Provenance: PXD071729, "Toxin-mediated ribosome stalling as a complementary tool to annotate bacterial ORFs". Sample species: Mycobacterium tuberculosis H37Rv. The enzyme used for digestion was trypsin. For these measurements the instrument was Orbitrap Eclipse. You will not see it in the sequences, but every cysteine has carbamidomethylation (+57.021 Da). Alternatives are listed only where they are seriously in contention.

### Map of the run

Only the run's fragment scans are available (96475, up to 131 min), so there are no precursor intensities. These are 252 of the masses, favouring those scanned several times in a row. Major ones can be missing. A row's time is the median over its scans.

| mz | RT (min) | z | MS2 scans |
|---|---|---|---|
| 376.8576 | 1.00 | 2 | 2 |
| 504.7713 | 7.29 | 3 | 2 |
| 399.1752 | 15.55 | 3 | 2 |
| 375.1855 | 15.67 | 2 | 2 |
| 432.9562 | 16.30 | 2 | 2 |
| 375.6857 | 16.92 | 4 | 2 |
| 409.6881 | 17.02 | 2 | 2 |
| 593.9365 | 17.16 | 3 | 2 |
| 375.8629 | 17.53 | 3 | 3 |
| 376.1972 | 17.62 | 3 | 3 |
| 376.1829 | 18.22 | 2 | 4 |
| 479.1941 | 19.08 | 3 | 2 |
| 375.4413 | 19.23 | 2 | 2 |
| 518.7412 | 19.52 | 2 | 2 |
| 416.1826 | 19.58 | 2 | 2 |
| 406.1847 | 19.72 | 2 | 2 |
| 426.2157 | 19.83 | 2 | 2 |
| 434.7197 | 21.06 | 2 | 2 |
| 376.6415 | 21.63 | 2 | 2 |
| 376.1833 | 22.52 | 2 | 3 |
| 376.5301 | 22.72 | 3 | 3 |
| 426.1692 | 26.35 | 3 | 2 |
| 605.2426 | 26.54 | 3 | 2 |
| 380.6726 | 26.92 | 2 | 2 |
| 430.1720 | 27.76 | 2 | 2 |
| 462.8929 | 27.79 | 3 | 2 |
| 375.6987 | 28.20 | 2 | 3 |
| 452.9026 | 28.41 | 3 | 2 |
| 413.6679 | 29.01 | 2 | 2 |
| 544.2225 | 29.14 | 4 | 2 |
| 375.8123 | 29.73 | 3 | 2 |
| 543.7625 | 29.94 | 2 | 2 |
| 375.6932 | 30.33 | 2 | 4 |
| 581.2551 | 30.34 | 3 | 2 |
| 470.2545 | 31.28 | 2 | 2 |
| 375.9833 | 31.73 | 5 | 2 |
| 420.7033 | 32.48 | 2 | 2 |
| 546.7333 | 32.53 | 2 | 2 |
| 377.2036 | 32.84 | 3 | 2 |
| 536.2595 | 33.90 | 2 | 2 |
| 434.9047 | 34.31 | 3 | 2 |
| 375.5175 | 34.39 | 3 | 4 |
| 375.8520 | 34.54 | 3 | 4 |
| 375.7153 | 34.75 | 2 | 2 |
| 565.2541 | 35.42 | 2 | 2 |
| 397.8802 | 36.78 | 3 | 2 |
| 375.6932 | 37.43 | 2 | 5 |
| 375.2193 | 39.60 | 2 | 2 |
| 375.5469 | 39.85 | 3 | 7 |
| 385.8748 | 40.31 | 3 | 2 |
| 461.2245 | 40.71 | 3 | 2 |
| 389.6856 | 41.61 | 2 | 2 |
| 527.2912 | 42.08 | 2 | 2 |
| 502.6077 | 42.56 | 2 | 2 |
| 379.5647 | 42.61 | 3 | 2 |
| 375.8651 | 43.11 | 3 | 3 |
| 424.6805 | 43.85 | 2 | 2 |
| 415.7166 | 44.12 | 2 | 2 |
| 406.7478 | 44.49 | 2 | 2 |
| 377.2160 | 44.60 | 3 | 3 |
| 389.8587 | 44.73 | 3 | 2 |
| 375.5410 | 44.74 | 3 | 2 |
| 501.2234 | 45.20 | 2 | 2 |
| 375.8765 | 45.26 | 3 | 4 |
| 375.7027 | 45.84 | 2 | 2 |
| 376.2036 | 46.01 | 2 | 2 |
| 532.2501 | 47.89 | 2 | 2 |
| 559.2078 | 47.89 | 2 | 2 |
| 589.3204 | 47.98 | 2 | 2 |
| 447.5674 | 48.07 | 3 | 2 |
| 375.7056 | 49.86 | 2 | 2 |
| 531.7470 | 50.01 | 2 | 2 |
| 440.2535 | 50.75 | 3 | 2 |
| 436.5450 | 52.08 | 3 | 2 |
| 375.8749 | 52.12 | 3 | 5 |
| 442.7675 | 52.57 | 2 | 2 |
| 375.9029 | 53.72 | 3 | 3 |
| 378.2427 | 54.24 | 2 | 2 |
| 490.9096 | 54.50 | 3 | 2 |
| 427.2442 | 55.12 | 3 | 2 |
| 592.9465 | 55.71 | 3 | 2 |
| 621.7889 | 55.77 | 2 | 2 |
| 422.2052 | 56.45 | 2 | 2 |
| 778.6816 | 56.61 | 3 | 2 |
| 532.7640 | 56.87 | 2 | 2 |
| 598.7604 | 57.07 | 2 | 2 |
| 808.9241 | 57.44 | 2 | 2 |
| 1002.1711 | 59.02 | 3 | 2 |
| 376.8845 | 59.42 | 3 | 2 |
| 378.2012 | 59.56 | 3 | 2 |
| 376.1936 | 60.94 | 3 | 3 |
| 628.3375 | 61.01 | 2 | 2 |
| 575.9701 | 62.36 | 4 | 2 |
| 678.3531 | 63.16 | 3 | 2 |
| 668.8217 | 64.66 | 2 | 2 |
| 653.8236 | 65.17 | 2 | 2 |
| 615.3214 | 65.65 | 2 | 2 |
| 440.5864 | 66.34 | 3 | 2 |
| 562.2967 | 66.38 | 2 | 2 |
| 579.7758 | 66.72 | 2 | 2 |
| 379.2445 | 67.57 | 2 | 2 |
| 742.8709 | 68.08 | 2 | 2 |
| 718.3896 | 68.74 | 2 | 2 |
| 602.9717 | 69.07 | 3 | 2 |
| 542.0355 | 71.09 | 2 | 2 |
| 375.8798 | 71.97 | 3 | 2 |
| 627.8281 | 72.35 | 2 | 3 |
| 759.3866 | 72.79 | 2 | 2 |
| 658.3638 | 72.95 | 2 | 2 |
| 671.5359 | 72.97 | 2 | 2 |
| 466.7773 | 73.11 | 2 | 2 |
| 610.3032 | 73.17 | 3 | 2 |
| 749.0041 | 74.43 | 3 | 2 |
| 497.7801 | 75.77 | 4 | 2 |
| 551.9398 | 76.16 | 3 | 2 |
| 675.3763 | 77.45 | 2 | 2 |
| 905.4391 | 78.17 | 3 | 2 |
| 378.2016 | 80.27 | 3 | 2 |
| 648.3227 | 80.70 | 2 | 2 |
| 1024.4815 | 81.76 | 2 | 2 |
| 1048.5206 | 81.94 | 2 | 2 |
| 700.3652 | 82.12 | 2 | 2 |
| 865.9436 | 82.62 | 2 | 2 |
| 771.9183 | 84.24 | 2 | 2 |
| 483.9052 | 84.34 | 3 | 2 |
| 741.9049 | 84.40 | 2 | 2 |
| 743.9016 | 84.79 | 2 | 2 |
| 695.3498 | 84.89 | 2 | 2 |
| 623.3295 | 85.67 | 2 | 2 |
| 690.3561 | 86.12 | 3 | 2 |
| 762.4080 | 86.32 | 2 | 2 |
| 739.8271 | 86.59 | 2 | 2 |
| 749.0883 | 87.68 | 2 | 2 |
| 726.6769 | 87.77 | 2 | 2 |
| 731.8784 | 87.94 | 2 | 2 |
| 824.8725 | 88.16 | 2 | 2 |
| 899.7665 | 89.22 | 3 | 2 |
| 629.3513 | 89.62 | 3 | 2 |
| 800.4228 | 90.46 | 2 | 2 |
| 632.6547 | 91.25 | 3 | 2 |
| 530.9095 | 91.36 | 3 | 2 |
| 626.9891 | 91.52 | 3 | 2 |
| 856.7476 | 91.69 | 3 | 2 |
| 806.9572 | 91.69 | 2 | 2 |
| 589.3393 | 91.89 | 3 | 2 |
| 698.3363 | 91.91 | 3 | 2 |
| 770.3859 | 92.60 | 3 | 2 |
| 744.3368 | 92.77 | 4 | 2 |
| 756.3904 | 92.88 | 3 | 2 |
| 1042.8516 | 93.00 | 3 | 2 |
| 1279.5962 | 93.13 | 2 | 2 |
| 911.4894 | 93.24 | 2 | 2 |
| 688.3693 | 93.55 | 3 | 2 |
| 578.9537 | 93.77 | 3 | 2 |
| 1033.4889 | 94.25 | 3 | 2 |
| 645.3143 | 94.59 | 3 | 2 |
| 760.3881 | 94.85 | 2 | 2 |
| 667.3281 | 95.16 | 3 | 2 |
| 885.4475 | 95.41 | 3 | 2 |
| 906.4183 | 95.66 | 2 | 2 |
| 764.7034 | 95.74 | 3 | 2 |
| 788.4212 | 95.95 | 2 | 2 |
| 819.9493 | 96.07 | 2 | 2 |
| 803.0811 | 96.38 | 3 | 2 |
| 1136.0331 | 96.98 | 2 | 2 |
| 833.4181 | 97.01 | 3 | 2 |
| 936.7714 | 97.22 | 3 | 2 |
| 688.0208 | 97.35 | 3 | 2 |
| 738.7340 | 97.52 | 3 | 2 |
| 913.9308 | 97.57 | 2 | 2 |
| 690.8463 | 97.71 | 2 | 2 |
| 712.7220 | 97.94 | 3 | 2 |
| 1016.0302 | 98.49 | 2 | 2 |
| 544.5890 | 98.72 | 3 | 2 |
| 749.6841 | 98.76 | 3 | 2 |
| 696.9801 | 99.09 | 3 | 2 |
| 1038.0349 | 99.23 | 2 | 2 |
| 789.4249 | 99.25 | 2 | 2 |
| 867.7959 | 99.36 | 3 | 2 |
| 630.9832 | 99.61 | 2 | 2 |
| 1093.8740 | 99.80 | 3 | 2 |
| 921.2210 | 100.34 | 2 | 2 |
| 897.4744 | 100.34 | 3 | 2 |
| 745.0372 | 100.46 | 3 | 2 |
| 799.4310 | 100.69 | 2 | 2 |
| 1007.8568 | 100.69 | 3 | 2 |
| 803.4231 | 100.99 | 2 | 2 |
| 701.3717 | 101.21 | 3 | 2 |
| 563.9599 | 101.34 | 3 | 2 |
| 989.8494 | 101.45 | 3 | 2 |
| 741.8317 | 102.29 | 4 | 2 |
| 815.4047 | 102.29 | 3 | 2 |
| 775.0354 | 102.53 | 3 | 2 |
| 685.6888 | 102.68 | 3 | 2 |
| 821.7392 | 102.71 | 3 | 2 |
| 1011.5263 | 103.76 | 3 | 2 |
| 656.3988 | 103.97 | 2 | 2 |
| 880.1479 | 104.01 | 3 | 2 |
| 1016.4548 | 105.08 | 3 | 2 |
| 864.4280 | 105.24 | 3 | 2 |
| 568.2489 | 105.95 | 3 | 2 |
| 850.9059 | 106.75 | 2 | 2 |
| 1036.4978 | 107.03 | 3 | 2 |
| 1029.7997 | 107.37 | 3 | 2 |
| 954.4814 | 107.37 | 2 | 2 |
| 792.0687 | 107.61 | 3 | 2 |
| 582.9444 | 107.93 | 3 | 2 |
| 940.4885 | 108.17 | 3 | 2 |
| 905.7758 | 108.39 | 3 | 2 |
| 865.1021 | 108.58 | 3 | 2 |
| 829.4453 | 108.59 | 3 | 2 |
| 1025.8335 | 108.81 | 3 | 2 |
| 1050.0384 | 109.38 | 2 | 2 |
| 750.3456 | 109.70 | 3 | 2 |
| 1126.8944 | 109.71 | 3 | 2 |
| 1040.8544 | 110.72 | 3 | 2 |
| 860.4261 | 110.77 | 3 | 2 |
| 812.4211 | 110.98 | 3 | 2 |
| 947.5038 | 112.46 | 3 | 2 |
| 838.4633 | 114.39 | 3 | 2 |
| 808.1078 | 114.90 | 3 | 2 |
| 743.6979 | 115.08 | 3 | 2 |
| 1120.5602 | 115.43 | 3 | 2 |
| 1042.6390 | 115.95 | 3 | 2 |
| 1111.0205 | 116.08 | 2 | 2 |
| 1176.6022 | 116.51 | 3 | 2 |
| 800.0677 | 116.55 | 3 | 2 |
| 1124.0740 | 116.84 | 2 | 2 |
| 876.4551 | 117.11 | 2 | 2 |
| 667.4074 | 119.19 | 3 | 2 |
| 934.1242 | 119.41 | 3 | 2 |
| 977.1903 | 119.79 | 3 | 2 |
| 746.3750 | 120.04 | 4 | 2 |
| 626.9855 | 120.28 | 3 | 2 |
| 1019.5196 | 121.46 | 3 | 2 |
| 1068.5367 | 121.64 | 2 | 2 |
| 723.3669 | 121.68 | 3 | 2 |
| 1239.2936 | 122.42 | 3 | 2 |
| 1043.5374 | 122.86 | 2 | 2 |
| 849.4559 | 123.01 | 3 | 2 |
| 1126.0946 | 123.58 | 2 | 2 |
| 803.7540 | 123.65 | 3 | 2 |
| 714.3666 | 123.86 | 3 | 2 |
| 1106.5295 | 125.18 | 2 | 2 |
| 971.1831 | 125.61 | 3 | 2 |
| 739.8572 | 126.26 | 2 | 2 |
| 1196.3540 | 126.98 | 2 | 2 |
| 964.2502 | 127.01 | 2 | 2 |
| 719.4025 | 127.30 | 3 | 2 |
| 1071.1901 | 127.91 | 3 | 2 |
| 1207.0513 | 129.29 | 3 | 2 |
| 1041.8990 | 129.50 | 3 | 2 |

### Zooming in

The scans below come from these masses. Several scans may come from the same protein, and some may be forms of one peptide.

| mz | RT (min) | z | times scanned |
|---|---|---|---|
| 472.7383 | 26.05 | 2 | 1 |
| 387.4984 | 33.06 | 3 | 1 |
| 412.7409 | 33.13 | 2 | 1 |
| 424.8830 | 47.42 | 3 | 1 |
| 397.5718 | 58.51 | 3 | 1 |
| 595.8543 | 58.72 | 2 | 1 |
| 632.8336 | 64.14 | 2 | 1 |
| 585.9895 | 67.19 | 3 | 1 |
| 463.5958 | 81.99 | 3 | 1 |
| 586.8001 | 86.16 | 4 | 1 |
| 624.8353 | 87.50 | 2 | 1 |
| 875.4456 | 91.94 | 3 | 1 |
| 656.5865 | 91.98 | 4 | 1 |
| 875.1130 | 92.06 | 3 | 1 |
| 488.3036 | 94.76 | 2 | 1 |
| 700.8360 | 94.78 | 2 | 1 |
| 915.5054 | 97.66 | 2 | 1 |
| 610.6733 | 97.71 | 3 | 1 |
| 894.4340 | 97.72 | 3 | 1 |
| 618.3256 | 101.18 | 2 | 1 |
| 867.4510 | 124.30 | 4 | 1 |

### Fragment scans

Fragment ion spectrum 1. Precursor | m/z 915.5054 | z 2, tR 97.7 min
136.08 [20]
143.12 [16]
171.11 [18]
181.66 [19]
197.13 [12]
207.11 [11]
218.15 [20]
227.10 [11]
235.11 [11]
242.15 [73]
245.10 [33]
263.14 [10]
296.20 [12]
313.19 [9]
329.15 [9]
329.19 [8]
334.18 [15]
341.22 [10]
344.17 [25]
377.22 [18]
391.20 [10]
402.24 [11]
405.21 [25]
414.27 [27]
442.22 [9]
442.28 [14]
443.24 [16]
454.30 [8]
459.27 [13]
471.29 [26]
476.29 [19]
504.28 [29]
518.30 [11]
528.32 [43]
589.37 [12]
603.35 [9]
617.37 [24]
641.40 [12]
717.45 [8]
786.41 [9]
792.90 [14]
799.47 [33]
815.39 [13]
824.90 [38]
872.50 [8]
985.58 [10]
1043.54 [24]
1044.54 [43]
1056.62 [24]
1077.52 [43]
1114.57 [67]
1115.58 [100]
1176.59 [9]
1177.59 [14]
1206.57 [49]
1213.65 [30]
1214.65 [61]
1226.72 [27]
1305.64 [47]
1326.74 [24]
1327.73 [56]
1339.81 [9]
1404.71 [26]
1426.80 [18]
Explained peaks:
218.15: y(2)
414.27: y(4)
471.29: y(5)
528.32: y(6)
641.40: y(7)
799.47: y(9)
1043.54: y(11)
1114.57: y(12)
1213.65: y(13)
1326.74: y(14)
171.11: b(2)
242.15: b(3)
405.21: b(4)
504.28: b(5)
617.37: b(6)
143.12: a(2)
377.22: a(4)
476.29: a(5)
334.18: AYV internal
136.08: immonium Y
Proposed peptide: GLAYVLVAEDGTLGGPVAK - 99%
Protein: Aspartate--tRNA(Asp/Asn) ligase (aspS, P9WFW3)

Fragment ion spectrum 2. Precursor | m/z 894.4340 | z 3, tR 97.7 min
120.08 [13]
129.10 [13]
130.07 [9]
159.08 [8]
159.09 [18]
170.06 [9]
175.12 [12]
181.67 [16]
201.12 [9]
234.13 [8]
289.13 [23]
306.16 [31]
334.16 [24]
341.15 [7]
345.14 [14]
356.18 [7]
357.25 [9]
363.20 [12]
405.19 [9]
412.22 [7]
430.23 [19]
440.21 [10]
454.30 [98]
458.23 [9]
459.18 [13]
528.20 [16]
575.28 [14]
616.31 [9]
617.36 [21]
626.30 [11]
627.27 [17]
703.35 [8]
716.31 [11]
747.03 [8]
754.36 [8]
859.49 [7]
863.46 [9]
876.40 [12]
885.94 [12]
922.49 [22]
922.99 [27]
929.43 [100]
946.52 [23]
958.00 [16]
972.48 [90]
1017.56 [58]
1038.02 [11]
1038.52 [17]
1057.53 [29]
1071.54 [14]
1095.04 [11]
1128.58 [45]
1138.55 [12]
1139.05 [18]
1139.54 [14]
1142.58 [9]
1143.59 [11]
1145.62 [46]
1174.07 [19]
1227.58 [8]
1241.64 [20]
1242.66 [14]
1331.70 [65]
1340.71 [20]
Explained peaks:
175.12: y(1)
363.20: y(3)
575.28: y(5)
929.43: y(9)
1057.53: y(10)
1128.58: y(11)
1241.64: y(12)
1340.71: y(13)
922.49: y(18)++
958.00: y(19)++
1038.02: y(20)++
1095.04: y(21)++
1138.55: y(22)++
1174.07: y(23)++
334.16: b(2)
405.19: b(3)
306.16: a(2)
341.15: GAPD internal
412.22: KPEG internal
120.08: immonium F
159.09: immonium W
922.99: y(18)++ 13C
1038.52: y(20)++ 13C
1139.05: y(22)++ 13C
Proposed peptide: WFASNCAGEAFVVLAKPEGAPDSTR with an M+1 precursor - 99%
Protein: Probable acyl-CoA dehydrogenase FadE35 (fadE35, O53577)

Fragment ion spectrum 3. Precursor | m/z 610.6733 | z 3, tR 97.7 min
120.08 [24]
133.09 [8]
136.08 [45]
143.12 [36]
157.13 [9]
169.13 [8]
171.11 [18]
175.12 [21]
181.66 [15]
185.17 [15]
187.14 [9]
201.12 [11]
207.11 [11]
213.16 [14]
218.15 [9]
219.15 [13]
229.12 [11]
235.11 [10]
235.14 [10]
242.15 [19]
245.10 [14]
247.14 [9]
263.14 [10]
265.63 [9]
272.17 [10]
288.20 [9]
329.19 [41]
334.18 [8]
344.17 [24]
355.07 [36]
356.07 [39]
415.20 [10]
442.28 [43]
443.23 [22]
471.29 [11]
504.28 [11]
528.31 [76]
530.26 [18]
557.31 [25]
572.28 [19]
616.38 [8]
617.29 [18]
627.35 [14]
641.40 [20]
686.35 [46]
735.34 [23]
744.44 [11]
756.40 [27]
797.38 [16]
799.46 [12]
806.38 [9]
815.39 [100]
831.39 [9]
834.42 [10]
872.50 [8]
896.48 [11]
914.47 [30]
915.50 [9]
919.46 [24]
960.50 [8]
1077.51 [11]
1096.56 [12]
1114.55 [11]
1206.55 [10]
The same neutral mass as scan 1, in a different charge state and at about the same time. Shared peaks include that scan's b(2), b(3), b(5), y(2), y(5), y(6), y(7) and y(9).
Explained peaks:
218.15: y(2)
471.29: y(5)
528.31: y(6)
641.40: y(7)
799.46: y(9)
171.11: b(2)
242.15: b(3)
504.28: b(5)
201.12: y(2)-NH3
896.48: y(10)-H2O
1096.56: y(12)-H2O
143.12: a(2)
334.18: AYV internal
136.08: immonium Y
Proposed peptide: GLAYVLVAEDGTLGGPVAK - 90%
Protein: Aspartate--tRNA(Asp/Asn) ligase (aspS, P9WFW3)
Probably mixed in: IAPM[Oxidation]VVEYVEEDIGPR/3 at m/z 611.64, with y(1) 175.12, y(2) 272.17, y(3) 329.19, y(4) 442.28, y(5) 557.31, b(6) 627.35, y(6) 686.35, b(7) 756.40, y(7) 815.39, b(8) 919.46

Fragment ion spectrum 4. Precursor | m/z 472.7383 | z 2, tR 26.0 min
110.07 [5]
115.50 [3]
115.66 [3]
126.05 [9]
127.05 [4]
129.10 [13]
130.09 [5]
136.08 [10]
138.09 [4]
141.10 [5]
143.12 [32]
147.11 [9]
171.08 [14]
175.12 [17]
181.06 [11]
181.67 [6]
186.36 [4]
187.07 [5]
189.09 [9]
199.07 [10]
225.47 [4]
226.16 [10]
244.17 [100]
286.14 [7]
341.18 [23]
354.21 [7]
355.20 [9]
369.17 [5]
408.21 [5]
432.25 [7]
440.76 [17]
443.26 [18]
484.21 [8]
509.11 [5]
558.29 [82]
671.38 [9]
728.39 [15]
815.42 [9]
Explained peaks:
147.11: y(1)
244.17: y(2)
443.26: y(4)
558.29: y(5)
671.38: y(6)
728.39: y(7)
815.42: y(8)
408.21: y(8)++
129.10: y(1)-H2O
130.09: y(1)-NH3
226.16: y(2)-H2O
354.21: y(3)-H2O
355.20: y(3)-NH3
199.07: b(2)-H2O
484.21: b(5)-H2O
189.09: a(2)
187.07: DA internal
286.14: GID internal
Proposed peptide: ESGIDAQPK - 99%
Protein: Aspartate--tRNA(Asp/Asn) ligase (aspS, P9WFW3)

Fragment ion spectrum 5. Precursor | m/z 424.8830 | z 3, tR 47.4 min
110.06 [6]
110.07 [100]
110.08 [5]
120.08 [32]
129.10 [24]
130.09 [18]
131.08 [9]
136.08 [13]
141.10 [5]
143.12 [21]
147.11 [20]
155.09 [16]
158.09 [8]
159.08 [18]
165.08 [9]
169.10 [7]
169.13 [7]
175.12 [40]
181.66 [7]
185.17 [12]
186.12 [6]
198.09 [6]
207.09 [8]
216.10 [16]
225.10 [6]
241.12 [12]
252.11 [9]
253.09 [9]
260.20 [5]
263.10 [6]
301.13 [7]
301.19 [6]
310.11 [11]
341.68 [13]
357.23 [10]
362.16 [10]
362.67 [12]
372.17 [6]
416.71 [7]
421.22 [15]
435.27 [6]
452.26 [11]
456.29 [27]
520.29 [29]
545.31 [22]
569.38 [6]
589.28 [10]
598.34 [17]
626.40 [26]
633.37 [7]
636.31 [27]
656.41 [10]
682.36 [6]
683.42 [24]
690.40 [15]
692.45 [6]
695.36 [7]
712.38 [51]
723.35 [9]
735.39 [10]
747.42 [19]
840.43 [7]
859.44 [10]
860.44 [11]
Explained peaks:
175.12: y(1)
545.31: y(5)
682.36: y(6)
341.68: y(6)++
840.43: y(8)
158.09: y(1)-NH3
143.12: a(2)
110.07: immonium H
120.08: immonium F
Proposed peptide: AVFDASHAEVAR - 90%
Protein: Putative maltooligosyl trehalose synthase (treY, P9WQ21)
Probably mixed in: TGGLVM[Oxidation]VR/2 at m/z 424.74, with b(2) 159.08, b(3) 216.10, y(3) 421.22, y(4) 520.29, y(5) 633.37, y(7) 747.42

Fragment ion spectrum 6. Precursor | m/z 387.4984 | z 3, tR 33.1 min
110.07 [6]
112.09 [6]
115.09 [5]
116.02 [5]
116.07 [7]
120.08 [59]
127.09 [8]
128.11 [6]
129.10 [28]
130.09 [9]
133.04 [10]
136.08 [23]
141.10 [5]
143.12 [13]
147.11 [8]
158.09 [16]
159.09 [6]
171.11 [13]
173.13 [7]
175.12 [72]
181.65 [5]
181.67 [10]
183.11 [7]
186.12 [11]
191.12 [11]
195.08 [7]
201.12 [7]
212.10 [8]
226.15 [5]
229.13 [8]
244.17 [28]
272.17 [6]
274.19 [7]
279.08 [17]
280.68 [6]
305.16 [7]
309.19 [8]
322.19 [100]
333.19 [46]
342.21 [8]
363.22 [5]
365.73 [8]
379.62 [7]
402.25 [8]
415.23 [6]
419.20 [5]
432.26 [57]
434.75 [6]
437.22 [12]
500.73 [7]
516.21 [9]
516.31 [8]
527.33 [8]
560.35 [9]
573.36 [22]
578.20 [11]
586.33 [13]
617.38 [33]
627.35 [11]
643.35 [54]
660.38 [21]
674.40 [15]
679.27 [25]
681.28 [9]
Explained peaks:
175.12: y(1)
322.19: y(2)
437.22: y(3)
681.28: y(5)
419.20: y(6)++
500.73: y(7)++
158.09: y(1)-NH3
305.16: y(2)-NH3
578.20: b(4)-NH3
133.04: a(1)
516.21: RDED internal
112.09: immonium R-NH3
120.08: immonium F
136.08: immonium Y
Proposed peptide: CYRDEDFR - 99%
Protein: Aspartate--tRNA(Asp/Asn) ligase (aspS, P9WFW3)

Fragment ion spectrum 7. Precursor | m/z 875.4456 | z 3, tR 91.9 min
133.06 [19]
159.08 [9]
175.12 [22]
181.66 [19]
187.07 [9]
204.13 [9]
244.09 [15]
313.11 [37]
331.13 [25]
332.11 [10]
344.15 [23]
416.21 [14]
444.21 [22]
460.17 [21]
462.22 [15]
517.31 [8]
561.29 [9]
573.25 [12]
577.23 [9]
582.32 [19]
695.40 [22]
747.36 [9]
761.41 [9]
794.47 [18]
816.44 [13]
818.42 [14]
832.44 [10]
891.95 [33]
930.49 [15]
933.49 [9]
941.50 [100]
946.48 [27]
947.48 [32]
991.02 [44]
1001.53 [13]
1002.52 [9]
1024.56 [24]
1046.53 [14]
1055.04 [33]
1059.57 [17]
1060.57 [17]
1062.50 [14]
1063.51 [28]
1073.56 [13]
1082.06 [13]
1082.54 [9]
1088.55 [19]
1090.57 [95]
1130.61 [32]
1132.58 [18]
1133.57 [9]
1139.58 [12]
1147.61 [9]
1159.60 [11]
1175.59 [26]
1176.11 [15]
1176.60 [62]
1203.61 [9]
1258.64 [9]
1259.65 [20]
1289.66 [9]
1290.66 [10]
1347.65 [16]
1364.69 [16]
Explained peaks:
175.12: y(1)
582.32: y(5)
695.40: y(6)
794.47: y(7)
1024.56: y(9)
1139.58: y(10)
1364.69: y(12)
818.42: y(14)++
891.95: y(15)++
941.50: y(16)++
991.02: y(17)++
1055.04: y(18)++
1090.57: y(19)++
187.07: b(2)
331.13: b(4)
444.21: b(5)
1259.65: b(12)
561.29: y(10)-H2O++
1347.65: y(12)-NH3
1046.53: y(18)-NH3++
1082.06: y(19)-NH3++
313.11: b(4)-H2O
159.08: a(2)
416.21: a(5)
244.09: QD internal
Proposed peptide: DASGIAQVVFRDPQDTEVLAQAHR with an M+1 precursor - 99%
Protein: Aspartate--tRNA(Asp/Asn) ligase (aspS, P9WFW3)

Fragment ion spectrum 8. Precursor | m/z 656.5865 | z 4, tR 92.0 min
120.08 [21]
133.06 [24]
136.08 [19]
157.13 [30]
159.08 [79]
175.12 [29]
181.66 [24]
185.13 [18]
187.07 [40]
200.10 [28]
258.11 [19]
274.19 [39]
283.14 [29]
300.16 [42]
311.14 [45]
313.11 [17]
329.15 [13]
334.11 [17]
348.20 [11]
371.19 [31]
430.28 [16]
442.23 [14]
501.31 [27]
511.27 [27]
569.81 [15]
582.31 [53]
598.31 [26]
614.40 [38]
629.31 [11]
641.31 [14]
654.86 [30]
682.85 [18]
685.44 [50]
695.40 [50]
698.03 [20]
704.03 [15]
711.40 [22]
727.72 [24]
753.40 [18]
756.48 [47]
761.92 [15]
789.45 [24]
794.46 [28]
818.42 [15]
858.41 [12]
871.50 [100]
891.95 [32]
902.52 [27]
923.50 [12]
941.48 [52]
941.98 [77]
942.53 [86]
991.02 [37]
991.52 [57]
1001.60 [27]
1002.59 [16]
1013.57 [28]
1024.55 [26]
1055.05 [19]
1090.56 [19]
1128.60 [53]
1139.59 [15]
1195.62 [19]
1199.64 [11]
Explained peaks:
175.12: y(1)
511.27: y(4)
582.31: y(5)
695.40: y(6)
348.20: y(6)++
794.46: y(7)
923.50: y(8)
1024.55: y(9)
1139.59: y(10)
682.85: y(12)++
818.42: y(14)++
891.95: y(15)++
941.48: y(16)++
991.02: y(17)++
1055.05: y(18)++
1090.56: y(19)++
187.07: b(2)
283.14: y(5)-NH3++
313.11: b(4)-H2O
159.08: a(2)
120.08: immonium F
941.98: y(16)++ 13C
991.52: y(17)++ 13C
Proposed peptide: DASGIAQVVFRDPQDTEVLAQAHR - 99%
Protein: Aspartate--tRNA(Asp/Asn) ligase (aspS, P9WFW3)
Probably mixed in: LADAADAALAAALR/2 at m/z 656.87, with b(2) 185.13, b(3) 300.16, b(4) 371.19, y(4) 430.28, b(5) 442.23, y(5) 501.31, y(6) 614.40, y(7) 685.44, y(8) 756.48, y(9) 871.50, y(11) 1013.57, y(12) 1128.60, y(13) 1199.64

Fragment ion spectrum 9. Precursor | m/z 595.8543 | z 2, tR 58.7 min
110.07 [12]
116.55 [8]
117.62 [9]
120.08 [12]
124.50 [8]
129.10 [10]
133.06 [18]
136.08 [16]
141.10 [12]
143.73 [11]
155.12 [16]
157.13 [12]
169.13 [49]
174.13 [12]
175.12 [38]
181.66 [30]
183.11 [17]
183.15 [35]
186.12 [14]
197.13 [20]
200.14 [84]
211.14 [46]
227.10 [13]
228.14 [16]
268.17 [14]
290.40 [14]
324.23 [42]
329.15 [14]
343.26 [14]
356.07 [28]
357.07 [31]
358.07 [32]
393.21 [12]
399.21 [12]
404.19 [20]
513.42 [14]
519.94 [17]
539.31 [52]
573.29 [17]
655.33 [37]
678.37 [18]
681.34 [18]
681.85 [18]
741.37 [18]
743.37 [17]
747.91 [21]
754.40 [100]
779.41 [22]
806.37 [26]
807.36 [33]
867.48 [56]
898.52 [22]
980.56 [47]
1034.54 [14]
Explained peaks:
175.12: y(1)
655.33: y(5)
754.40: y(6)
867.48: y(7)
980.56: y(8)
539.31: y(9)++
211.14: b(2)
324.23: b(3)
183.15: a(2)
110.07: immonium H
Proposed peptide: LPLIVQNTHR - 99%
Protein: Probable succinate dehydrogenase [membrane anchor subunit] (Succinic dehydrogenase) (Rv0249c, O53671)

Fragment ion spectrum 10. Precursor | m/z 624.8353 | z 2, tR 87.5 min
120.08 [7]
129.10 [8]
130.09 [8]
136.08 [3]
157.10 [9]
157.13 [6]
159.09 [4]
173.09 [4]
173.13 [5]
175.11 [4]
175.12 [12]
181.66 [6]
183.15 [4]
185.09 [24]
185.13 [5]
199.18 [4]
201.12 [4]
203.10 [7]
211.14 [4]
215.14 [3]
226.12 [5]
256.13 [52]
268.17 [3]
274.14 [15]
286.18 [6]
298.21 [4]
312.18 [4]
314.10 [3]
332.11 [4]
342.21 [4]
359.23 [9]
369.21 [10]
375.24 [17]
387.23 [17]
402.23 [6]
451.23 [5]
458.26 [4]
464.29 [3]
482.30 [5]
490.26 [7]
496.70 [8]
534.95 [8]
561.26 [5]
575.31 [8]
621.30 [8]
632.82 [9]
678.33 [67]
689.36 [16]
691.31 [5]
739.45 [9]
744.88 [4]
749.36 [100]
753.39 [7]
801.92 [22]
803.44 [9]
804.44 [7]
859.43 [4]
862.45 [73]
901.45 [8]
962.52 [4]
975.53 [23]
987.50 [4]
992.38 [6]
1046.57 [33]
Explained peaks:
175.12: y(1)
375.24: y(3)
490.26: y(4)
621.30: y(5)
678.33: y(6)
749.36: y(7)
862.45: y(8)
975.53: y(9)
1046.57: y(10)
203.10: b(2)
274.14: b(3)
387.23: b(4)
185.09: b(2)-H2O
256.13: b(3)-H2O
369.21: b(4)-H2O
482.30: b(5)-H2O
175.11: a(2)
359.23: a(4)
157.13: AL-CO internal
173.09: TA internal
173.13: SI-CO internal
185.13: AL internal
201.12: SI internal
268.17: TAL-H2O internal
286.18: TAL internal
298.21: ALL internal
Proposed peptide: TTALLAGMDSIR - 99%
Protein: Aspartate--tRNA(Asp/Asn) ligase (aspS, P9WFW3)

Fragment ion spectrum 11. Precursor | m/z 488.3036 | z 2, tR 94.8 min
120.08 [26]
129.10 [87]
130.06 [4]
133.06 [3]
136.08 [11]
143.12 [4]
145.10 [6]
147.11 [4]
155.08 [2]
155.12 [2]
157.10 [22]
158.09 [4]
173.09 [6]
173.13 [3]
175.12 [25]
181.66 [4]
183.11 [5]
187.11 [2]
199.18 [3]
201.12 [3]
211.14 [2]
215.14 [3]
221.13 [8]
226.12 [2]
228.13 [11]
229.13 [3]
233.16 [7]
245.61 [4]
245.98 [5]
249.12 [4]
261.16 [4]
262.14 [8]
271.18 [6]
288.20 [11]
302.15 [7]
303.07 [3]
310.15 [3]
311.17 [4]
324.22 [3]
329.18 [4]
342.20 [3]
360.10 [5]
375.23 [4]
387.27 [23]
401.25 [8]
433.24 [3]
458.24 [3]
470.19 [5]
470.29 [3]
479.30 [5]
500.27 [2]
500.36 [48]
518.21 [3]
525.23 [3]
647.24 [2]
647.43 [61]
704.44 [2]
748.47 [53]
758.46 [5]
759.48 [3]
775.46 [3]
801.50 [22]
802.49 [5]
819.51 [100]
Explained peaks:
175.12: y(1)
288.20: y(2)
387.27: y(3)
500.36: y(4)
647.43: y(5)
324.22: y(5)++
748.47: y(6)
819.51: y(7)
157.10: b(2)
228.13: b(3)
329.18: b(4)
158.09: y(1)-NH3
271.18: y(2)-NH3
401.25: y(7)-H2O++
311.17: b(4)-H2O
458.24: b(5)-H2O
129.10: a(2)
479.30: precursor-H2O++
145.10: AT-CO internal
155.08: AT-H2O internal
173.09: AT internal
221.13: TF-CO internal
233.16: FL-CO internal
249.12: TF internal
261.16: FL internal
433.24: ATFL internal
120.08: immonium F
Proposed peptide: GVATFLVLR - 99%
Protein: Probable acyl-CoA dehydrogenase FadE35 (fadE35, O53577)

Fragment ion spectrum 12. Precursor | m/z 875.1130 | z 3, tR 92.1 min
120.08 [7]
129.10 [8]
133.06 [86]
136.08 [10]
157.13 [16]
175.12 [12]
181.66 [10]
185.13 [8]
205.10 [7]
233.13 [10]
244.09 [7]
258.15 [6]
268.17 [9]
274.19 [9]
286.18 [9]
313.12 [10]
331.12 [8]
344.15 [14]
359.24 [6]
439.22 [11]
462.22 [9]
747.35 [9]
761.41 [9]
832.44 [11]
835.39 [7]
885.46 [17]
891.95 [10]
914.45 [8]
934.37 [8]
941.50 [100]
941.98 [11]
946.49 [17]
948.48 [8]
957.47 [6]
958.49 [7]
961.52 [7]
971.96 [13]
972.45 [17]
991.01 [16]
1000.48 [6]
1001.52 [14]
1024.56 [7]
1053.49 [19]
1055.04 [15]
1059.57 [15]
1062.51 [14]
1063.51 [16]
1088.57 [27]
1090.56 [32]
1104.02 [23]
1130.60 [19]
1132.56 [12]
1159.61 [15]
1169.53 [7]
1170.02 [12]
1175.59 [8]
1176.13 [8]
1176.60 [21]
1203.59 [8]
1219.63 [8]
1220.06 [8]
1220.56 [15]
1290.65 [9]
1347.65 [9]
Same neutral mass as scan 8, in a different charge state and at about the same time. Recurring here: scan 8's y(1), y(9), y(15)++, y(17)++, y(18)++ and y(19)++.
Explained peaks:
175.12: y(1)
1024.56: y(9)
891.95: y(15)++
991.01: y(17)++
1055.04: y(18)++
1090.56: y(19)++
331.12: b(4)
1347.65: y(12)-NH3
313.12: b(4)-H2O
120.08: immonium F
Proposed peptide: DASGIAQVVFRDPQDTEVLAQAHR - 90%
Protein: Aspartate--tRNA(Asp/Asn) ligase (aspS, P9WFW3)

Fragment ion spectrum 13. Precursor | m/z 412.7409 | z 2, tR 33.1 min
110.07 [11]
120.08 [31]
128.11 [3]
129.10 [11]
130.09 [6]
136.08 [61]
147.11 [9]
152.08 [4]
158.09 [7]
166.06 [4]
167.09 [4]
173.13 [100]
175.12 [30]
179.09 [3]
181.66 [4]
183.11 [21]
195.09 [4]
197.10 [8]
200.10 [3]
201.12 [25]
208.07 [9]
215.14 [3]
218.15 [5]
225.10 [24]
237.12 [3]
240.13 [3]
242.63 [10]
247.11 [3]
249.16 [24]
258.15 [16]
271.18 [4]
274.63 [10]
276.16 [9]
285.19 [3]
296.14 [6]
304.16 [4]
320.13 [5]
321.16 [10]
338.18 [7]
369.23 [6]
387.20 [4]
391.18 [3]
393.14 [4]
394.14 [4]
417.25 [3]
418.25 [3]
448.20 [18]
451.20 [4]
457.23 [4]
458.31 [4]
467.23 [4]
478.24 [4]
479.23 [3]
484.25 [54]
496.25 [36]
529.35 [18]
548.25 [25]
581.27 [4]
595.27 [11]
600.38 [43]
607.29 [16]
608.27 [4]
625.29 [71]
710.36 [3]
Explained peaks:
175.12: y(1)
458.31: y(4)
529.35: y(5)
600.38: y(6)
369.23: y(7)++
225.10: b(2)
296.14: b(3)
158.09: y(1)-NH3
271.18: y(2)-NH3
197.10: a(2)
110.07: immonium H
Proposed peptide: SHAAGLLR - 99%
Protein: Aspartate--tRNA(Asp/Asn) ligase (aspS, P9WFW3)

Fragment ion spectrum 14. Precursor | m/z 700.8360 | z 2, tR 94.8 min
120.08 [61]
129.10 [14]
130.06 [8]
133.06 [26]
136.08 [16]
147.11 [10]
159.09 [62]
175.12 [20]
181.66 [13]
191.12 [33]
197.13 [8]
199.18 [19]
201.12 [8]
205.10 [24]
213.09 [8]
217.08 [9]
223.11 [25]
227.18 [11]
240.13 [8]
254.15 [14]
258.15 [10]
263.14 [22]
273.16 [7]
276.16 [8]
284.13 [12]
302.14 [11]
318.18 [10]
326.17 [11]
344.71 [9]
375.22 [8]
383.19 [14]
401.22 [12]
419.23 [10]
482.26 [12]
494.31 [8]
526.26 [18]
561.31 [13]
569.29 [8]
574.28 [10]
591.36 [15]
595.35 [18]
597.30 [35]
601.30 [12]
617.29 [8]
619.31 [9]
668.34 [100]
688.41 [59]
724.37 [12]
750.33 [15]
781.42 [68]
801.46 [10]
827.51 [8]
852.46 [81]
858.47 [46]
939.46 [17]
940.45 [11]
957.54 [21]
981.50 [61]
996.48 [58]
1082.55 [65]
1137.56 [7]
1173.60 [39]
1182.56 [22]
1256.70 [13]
Explained peaks:
147.11: y(1)
276.16: y(2)
375.22: y(3)
561.31: y(4)
724.37: y(5)
939.46: y(7)
996.48: y(8)
1182.56: y(9)
129.10: y(1)-H2O
258.15: y(2)-H2O
191.12: a(2)
120.08: immonium F
136.08: immonium Y
159.09: immonium W
Proposed peptide: AFWGSQYWVEK - 99%
Protein: Probable succinate dehydrogenase [membrane anchor subunit] (Succinic dehydrogenase) (Rv0249c, O53671)
Probably mixed in: FGLTEAIAAYSTR/2 at m/z 700.37, with y(1) 175.12, b(2) 205.10, b(3) 318.18, b(4) 419.23, y(4) 526.26, y(5) 597.30, b(6) 619.31, y(6) 668.34, y(7) 781.42, y(8) 852.46, y(9) 981.50, y(10) 1082.55

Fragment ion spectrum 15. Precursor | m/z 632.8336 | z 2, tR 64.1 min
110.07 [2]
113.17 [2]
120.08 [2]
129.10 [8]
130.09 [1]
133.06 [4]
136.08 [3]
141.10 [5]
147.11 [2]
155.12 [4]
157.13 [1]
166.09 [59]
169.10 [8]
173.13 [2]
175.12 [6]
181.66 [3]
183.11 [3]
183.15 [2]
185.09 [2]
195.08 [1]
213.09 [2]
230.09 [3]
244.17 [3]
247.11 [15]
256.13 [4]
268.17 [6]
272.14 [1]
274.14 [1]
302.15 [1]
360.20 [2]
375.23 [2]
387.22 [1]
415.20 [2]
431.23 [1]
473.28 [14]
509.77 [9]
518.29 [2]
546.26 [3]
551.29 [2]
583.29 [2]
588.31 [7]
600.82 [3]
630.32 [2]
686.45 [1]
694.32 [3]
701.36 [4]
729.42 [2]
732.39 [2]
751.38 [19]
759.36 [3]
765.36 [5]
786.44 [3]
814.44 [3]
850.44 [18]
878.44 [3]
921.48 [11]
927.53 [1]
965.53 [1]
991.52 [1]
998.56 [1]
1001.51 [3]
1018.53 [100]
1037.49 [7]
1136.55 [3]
Compared with scan 10, the neutral mass is about 16.00 Da heavier. Shared peaks include that scan's b(3), b(4), y(1) and y(3). Shifted by that mass: scan 10's y(6) to 694.32, y(7) to 765.36, y(8) to 878.44, y(9) to 991.52.
Explained peaks:
175.12: y(1)
375.23: y(3)
694.32: y(6)
765.36: y(7)
878.44: y(8)
991.52: y(9)
274.14: b(3)
387.22: b(4)
630.32: y(6)-CH4SO
701.36: y(7)-CH4SO
814.44: y(8)-CH4SO
927.53: y(9)-CH4SO
185.09: b(2)-H2O
256.13: b(3)-H2O
Proposed peptide: TTALLAGM[Oxidation]DSIR - 90%
Protein: Aspartate--tRNA(Asp/Asn) ligase (aspS, P9WFW3)
Probably mixed in: VM[Oxidation]PAVYDLANR/2 at m/z 632.82, with b(2) 247.11, y(3) 360.20, b(4) 415.20, y(4) 473.28, y(5) 588.31, y(6) 751.38, y(7) 850.44, y(8) 921.48, y(9) 1018.53

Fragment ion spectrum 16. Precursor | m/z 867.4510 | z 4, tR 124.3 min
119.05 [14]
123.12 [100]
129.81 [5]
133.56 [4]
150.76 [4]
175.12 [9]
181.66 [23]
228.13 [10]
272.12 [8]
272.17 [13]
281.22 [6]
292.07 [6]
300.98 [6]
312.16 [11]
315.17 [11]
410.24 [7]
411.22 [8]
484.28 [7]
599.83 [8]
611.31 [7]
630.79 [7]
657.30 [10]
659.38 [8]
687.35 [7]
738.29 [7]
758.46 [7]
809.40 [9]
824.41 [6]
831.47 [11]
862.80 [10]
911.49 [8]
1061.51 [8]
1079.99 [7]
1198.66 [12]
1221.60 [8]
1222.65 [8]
Explained peaks: none made
Proposed peptide: no reliable match

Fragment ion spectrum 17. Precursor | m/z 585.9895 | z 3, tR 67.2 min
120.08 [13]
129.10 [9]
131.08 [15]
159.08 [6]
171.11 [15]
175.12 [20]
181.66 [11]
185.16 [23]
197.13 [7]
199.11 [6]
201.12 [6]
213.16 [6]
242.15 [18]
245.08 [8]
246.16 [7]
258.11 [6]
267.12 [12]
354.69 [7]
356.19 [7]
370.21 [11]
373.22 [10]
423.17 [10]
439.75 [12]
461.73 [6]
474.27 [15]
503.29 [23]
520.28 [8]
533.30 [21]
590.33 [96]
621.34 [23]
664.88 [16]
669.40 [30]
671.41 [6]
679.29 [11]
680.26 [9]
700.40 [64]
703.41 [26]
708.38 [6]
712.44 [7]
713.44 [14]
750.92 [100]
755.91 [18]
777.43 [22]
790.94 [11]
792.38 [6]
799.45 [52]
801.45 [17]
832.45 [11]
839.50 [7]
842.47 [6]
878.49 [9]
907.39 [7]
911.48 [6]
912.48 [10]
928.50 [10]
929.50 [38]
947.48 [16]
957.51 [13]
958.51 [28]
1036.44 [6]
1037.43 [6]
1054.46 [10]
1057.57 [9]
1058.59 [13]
Explained peaks:
175.12: y(1)
373.22: y(3)
474.27: y(4)
621.34: y(5)
777.43: y(7)
1058.59: y(10)
664.88: y(12)++
700.40: y(13)++
750.92: y(14)++
799.45: y(15)++
533.30: y(15)+++
159.08: b(2)
356.19: y(3)-NH3
790.94: y(15)-NH3++
131.08: a(2)
242.15: AIG internal
120.08: immonium F
Proposed peptide: SAPTANRPAIGVFTPTR - 99%
Protein: Probable succinate dehydrogenase [membrane anchor subunit] (Succinic dehydrogenase) (Rv0249c, O53671)

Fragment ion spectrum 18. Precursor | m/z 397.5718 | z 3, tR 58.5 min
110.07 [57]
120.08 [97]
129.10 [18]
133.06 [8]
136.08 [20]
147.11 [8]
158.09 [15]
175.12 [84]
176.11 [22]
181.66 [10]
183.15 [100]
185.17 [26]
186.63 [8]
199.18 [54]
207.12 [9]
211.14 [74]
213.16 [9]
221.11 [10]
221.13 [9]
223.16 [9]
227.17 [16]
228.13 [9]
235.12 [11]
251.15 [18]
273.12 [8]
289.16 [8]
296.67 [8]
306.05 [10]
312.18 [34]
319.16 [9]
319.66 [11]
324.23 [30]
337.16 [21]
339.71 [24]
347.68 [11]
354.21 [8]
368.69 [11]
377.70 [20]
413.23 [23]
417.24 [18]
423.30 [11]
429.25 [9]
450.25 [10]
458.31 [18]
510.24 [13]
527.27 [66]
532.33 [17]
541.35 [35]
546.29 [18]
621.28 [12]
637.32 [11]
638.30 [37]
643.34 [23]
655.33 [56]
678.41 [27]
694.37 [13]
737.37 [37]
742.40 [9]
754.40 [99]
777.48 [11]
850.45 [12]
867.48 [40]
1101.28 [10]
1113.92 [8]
The same neutral mass as scan 9, at another charge and at about the same time. Recurring here: that scan's b(2), b(3), y(1), y(5), y(6) and y(7).
Explained peaks:
175.12: y(1)
312.18: y(2)
413.23: y(3)
207.12: y(3)++
527.27: y(4)
655.33: y(5)
754.40: y(6)
377.70: y(6)++
867.48: y(7)
211.14: b(2)
324.23: b(3)
158.09: y(1)-NH3
510.24: y(4)-NH3
637.32: y(5)-H2O
638.30: y(5)-NH3
319.66: y(5)-NH3++
737.37: y(6)-NH3
850.45: y(7)-NH3
183.15: a(2)
185.17: IV-CO internal
199.18: LI-CO internal
213.16: IV internal
227.17: LI internal
228.13: VQ internal
423.30: PLIV internal
110.07: immonium H
Proposed peptide: LPLIVQNTHR - 99%
Protein: Probable succinate dehydrogenase [membrane anchor subunit] (Succinic dehydrogenase) (Rv0249c, O53671)

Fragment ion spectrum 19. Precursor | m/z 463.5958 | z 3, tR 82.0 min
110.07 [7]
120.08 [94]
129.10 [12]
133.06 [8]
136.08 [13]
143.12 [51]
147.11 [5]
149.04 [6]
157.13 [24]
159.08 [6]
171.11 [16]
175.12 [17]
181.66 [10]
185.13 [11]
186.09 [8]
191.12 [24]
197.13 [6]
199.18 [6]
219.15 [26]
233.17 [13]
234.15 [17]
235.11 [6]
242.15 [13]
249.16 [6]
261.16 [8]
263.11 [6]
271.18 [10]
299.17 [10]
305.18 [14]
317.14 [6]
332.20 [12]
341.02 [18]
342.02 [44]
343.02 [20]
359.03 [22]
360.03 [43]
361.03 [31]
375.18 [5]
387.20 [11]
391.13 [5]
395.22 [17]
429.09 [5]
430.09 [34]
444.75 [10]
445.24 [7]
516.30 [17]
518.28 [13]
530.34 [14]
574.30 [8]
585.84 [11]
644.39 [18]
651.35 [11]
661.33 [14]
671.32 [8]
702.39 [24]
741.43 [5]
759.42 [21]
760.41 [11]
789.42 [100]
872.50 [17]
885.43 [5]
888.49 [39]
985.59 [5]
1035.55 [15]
Explained peaks:
175.12: y(1)
516.30: y(4)
644.39: y(5)
759.42: y(6)
872.50: y(7)
985.59: y(8)
585.84: y(11)++
191.12: a(2)
186.09: GGA internal
299.17: GGAL internal
120.08: immonium F
Proposed peptide: AFGGALIDKPLMR - 95%
Protein: Probable acyl-CoA dehydrogenase FadE35 (fadE35, O53577)
Probably mixed in: GLALFVSGDNLRK/3 at m/z 463.93, with y(1) 147.11, b(2) 171.11, b(3) 242.15, y(4) 530.34, y(6) 702.39, y(7) 789.42, y(8) 888.49

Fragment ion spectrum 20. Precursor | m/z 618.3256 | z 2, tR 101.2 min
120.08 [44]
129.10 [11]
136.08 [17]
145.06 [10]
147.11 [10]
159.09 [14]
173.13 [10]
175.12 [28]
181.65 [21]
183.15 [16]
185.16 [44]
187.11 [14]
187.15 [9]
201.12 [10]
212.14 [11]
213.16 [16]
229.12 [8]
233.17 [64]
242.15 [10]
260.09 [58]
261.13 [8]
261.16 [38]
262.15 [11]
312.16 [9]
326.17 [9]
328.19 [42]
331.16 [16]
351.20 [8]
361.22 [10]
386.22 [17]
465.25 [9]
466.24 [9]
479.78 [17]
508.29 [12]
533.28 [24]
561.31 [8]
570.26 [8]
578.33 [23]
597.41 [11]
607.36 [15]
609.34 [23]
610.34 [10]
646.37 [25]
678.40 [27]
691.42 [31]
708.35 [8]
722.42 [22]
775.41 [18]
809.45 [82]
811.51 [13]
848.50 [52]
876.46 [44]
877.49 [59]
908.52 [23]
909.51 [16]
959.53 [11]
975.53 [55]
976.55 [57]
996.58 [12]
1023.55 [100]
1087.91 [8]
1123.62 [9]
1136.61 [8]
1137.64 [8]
Explained peaks:
147.11: y(1)
351.20: y(3)
465.25: y(4)
578.33: y(5)
691.42: y(6)
877.49: y(7)
976.55: y(8)
145.06: b(2)
260.09: b(3)
129.10: y(1)-H2O
561.31: y(5)-NH3
959.53: y(8)-NH3
120.08: immonium F
159.09: immonium W
Proposed peptide: SGDVWLLNGFK - 99%
Protein: Probable acyl-CoA dehydrogenase FadE35 (fadE35, O53577)

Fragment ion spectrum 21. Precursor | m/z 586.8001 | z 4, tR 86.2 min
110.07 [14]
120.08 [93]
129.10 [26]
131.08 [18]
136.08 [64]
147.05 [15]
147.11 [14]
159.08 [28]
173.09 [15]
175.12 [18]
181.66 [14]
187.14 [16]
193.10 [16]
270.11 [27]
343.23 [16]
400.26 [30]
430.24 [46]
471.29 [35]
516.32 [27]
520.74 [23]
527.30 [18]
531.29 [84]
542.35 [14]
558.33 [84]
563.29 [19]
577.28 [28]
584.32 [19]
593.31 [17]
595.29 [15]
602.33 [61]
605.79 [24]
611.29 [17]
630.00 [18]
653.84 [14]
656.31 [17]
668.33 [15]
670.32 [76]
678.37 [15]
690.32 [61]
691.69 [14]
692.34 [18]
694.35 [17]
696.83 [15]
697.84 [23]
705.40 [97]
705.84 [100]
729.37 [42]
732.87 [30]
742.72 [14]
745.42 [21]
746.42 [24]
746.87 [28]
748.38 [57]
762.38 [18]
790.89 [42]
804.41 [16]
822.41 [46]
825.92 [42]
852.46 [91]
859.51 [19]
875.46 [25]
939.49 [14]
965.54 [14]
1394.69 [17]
Explained peaks:
147.11: y(1)
343.23: y(3)
400.26: y(4)
471.29: y(5)
558.33: y(6)
705.40: y(7)
852.46: y(8)
965.54: y(9)
563.29: y(10)++
1394.69: y(13)
697.84: y(13)++
825.92: y(16)++
875.46: y(17)++
691.69: y(20)+++
729.37: y(21)+++
748.38: y(22)+++
159.08: b(2)
595.29: b(6)
694.35: b(7)
822.41: b(9)
690.32: b(14)++
746.87: b(15)++
129.10: y(1)-H2O
577.28: b(6)-H2O
804.41: b(9)-H2O
131.08: a(2)
270.11: PGD internal
110.07: immonium H
120.08: immonium F
Proposed peptide: TGLADHVGAKPGDCIFFSAGPVK - 99%
Protein: Aspartate--tRNA(Asp/Asn) ligase (aspS, P9WFW3)

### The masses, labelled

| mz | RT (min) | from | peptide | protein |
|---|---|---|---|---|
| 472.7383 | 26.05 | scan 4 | ESGIDAQPK | aspS |
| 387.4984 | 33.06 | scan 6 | CYRDEDFR | aspS |
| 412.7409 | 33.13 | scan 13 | SHAAGLLR | aspS |
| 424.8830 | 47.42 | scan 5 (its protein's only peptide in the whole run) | AVFDASHAEVAR | treY (rests on one peptide) |
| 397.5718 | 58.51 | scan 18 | LPLIVQNTHR | Probable succinate dehydrogenase [membrane anchor subunit] (Succinic dehydrogenase) (O53671) |
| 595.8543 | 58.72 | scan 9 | LPLIVQNTHR | Probable succinate dehydrogenase [membrane anchor subunit] (Succinic dehydrogenase) (O53671) |
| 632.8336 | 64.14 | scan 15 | TTALLAGM[Oxidation]DSIR | aspS |
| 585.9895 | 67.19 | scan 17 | SAPTANRPAIGVFTPTR | Probable succinate dehydrogenase [membrane anchor subunit] (Succinic dehydrogenase) (O53671) |
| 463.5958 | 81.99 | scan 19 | AFGGALIDKPLMR | fadE35 |
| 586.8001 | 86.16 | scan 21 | TGLADHVGAKPGDCIFFSAGPVK | aspS |
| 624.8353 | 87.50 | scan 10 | TTALLAGMDSIR | aspS |
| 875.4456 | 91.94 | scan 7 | DASGIAQVVFRDPQDTEVLAQAHR with an M+1 precursor | aspS |
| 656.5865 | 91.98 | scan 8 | DASGIAQVVFRDPQDTEVLAQAHR | aspS |
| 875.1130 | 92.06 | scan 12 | DASGIAQVVFRDPQDTEVLAQAHR | aspS |
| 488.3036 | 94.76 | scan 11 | GVATFLVLR | fadE35 |
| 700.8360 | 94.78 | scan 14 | AFWGSQYWVEK | Probable succinate dehydrogenase [membrane anchor subunit] (Succinic dehydrogenase) (O53671) |
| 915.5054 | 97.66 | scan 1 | GLAYVLVAEDGTLGGPVAK | aspS |
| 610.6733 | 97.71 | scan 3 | GLAYVLVAEDGTLGGPVAK | aspS |
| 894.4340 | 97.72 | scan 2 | WFASNCAGEAFVVLAKPEGAPDSTR with an M+1 precursor | fadE35 |
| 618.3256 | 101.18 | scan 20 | SGDVWLLNGFK | fadE35 |
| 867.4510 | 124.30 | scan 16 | unassigned | - |

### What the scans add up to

- Scans 1, 3, 4, 6, 7, 8, 10, 12, 13, 15 and 21: 7 peptides of Aspartate--tRNA(Asp/Asn) ligase (aspS, P9WFW3). These scans cover residues 4-11, 41-64, 217-224, 344-362, 370-392, 541-552 and 581-589 of its 594 residues.
- Scans 2, 11, 19 and 20: 4 peptides of Probable acyl-CoA dehydrogenase FadE35 (fadE35, O53577). These scans cover residues 213-257 and 350-362 of its 593 residues.
- Scans 9, 14, 17 and 18: 3 peptides of Probable succinate dehydrogenase [membrane anchor subunit] (Succinic dehydrogenase) (Rv0249c, O53671). These scans cover residues 2-18, 53-63 and 147-156 of its 273 residues.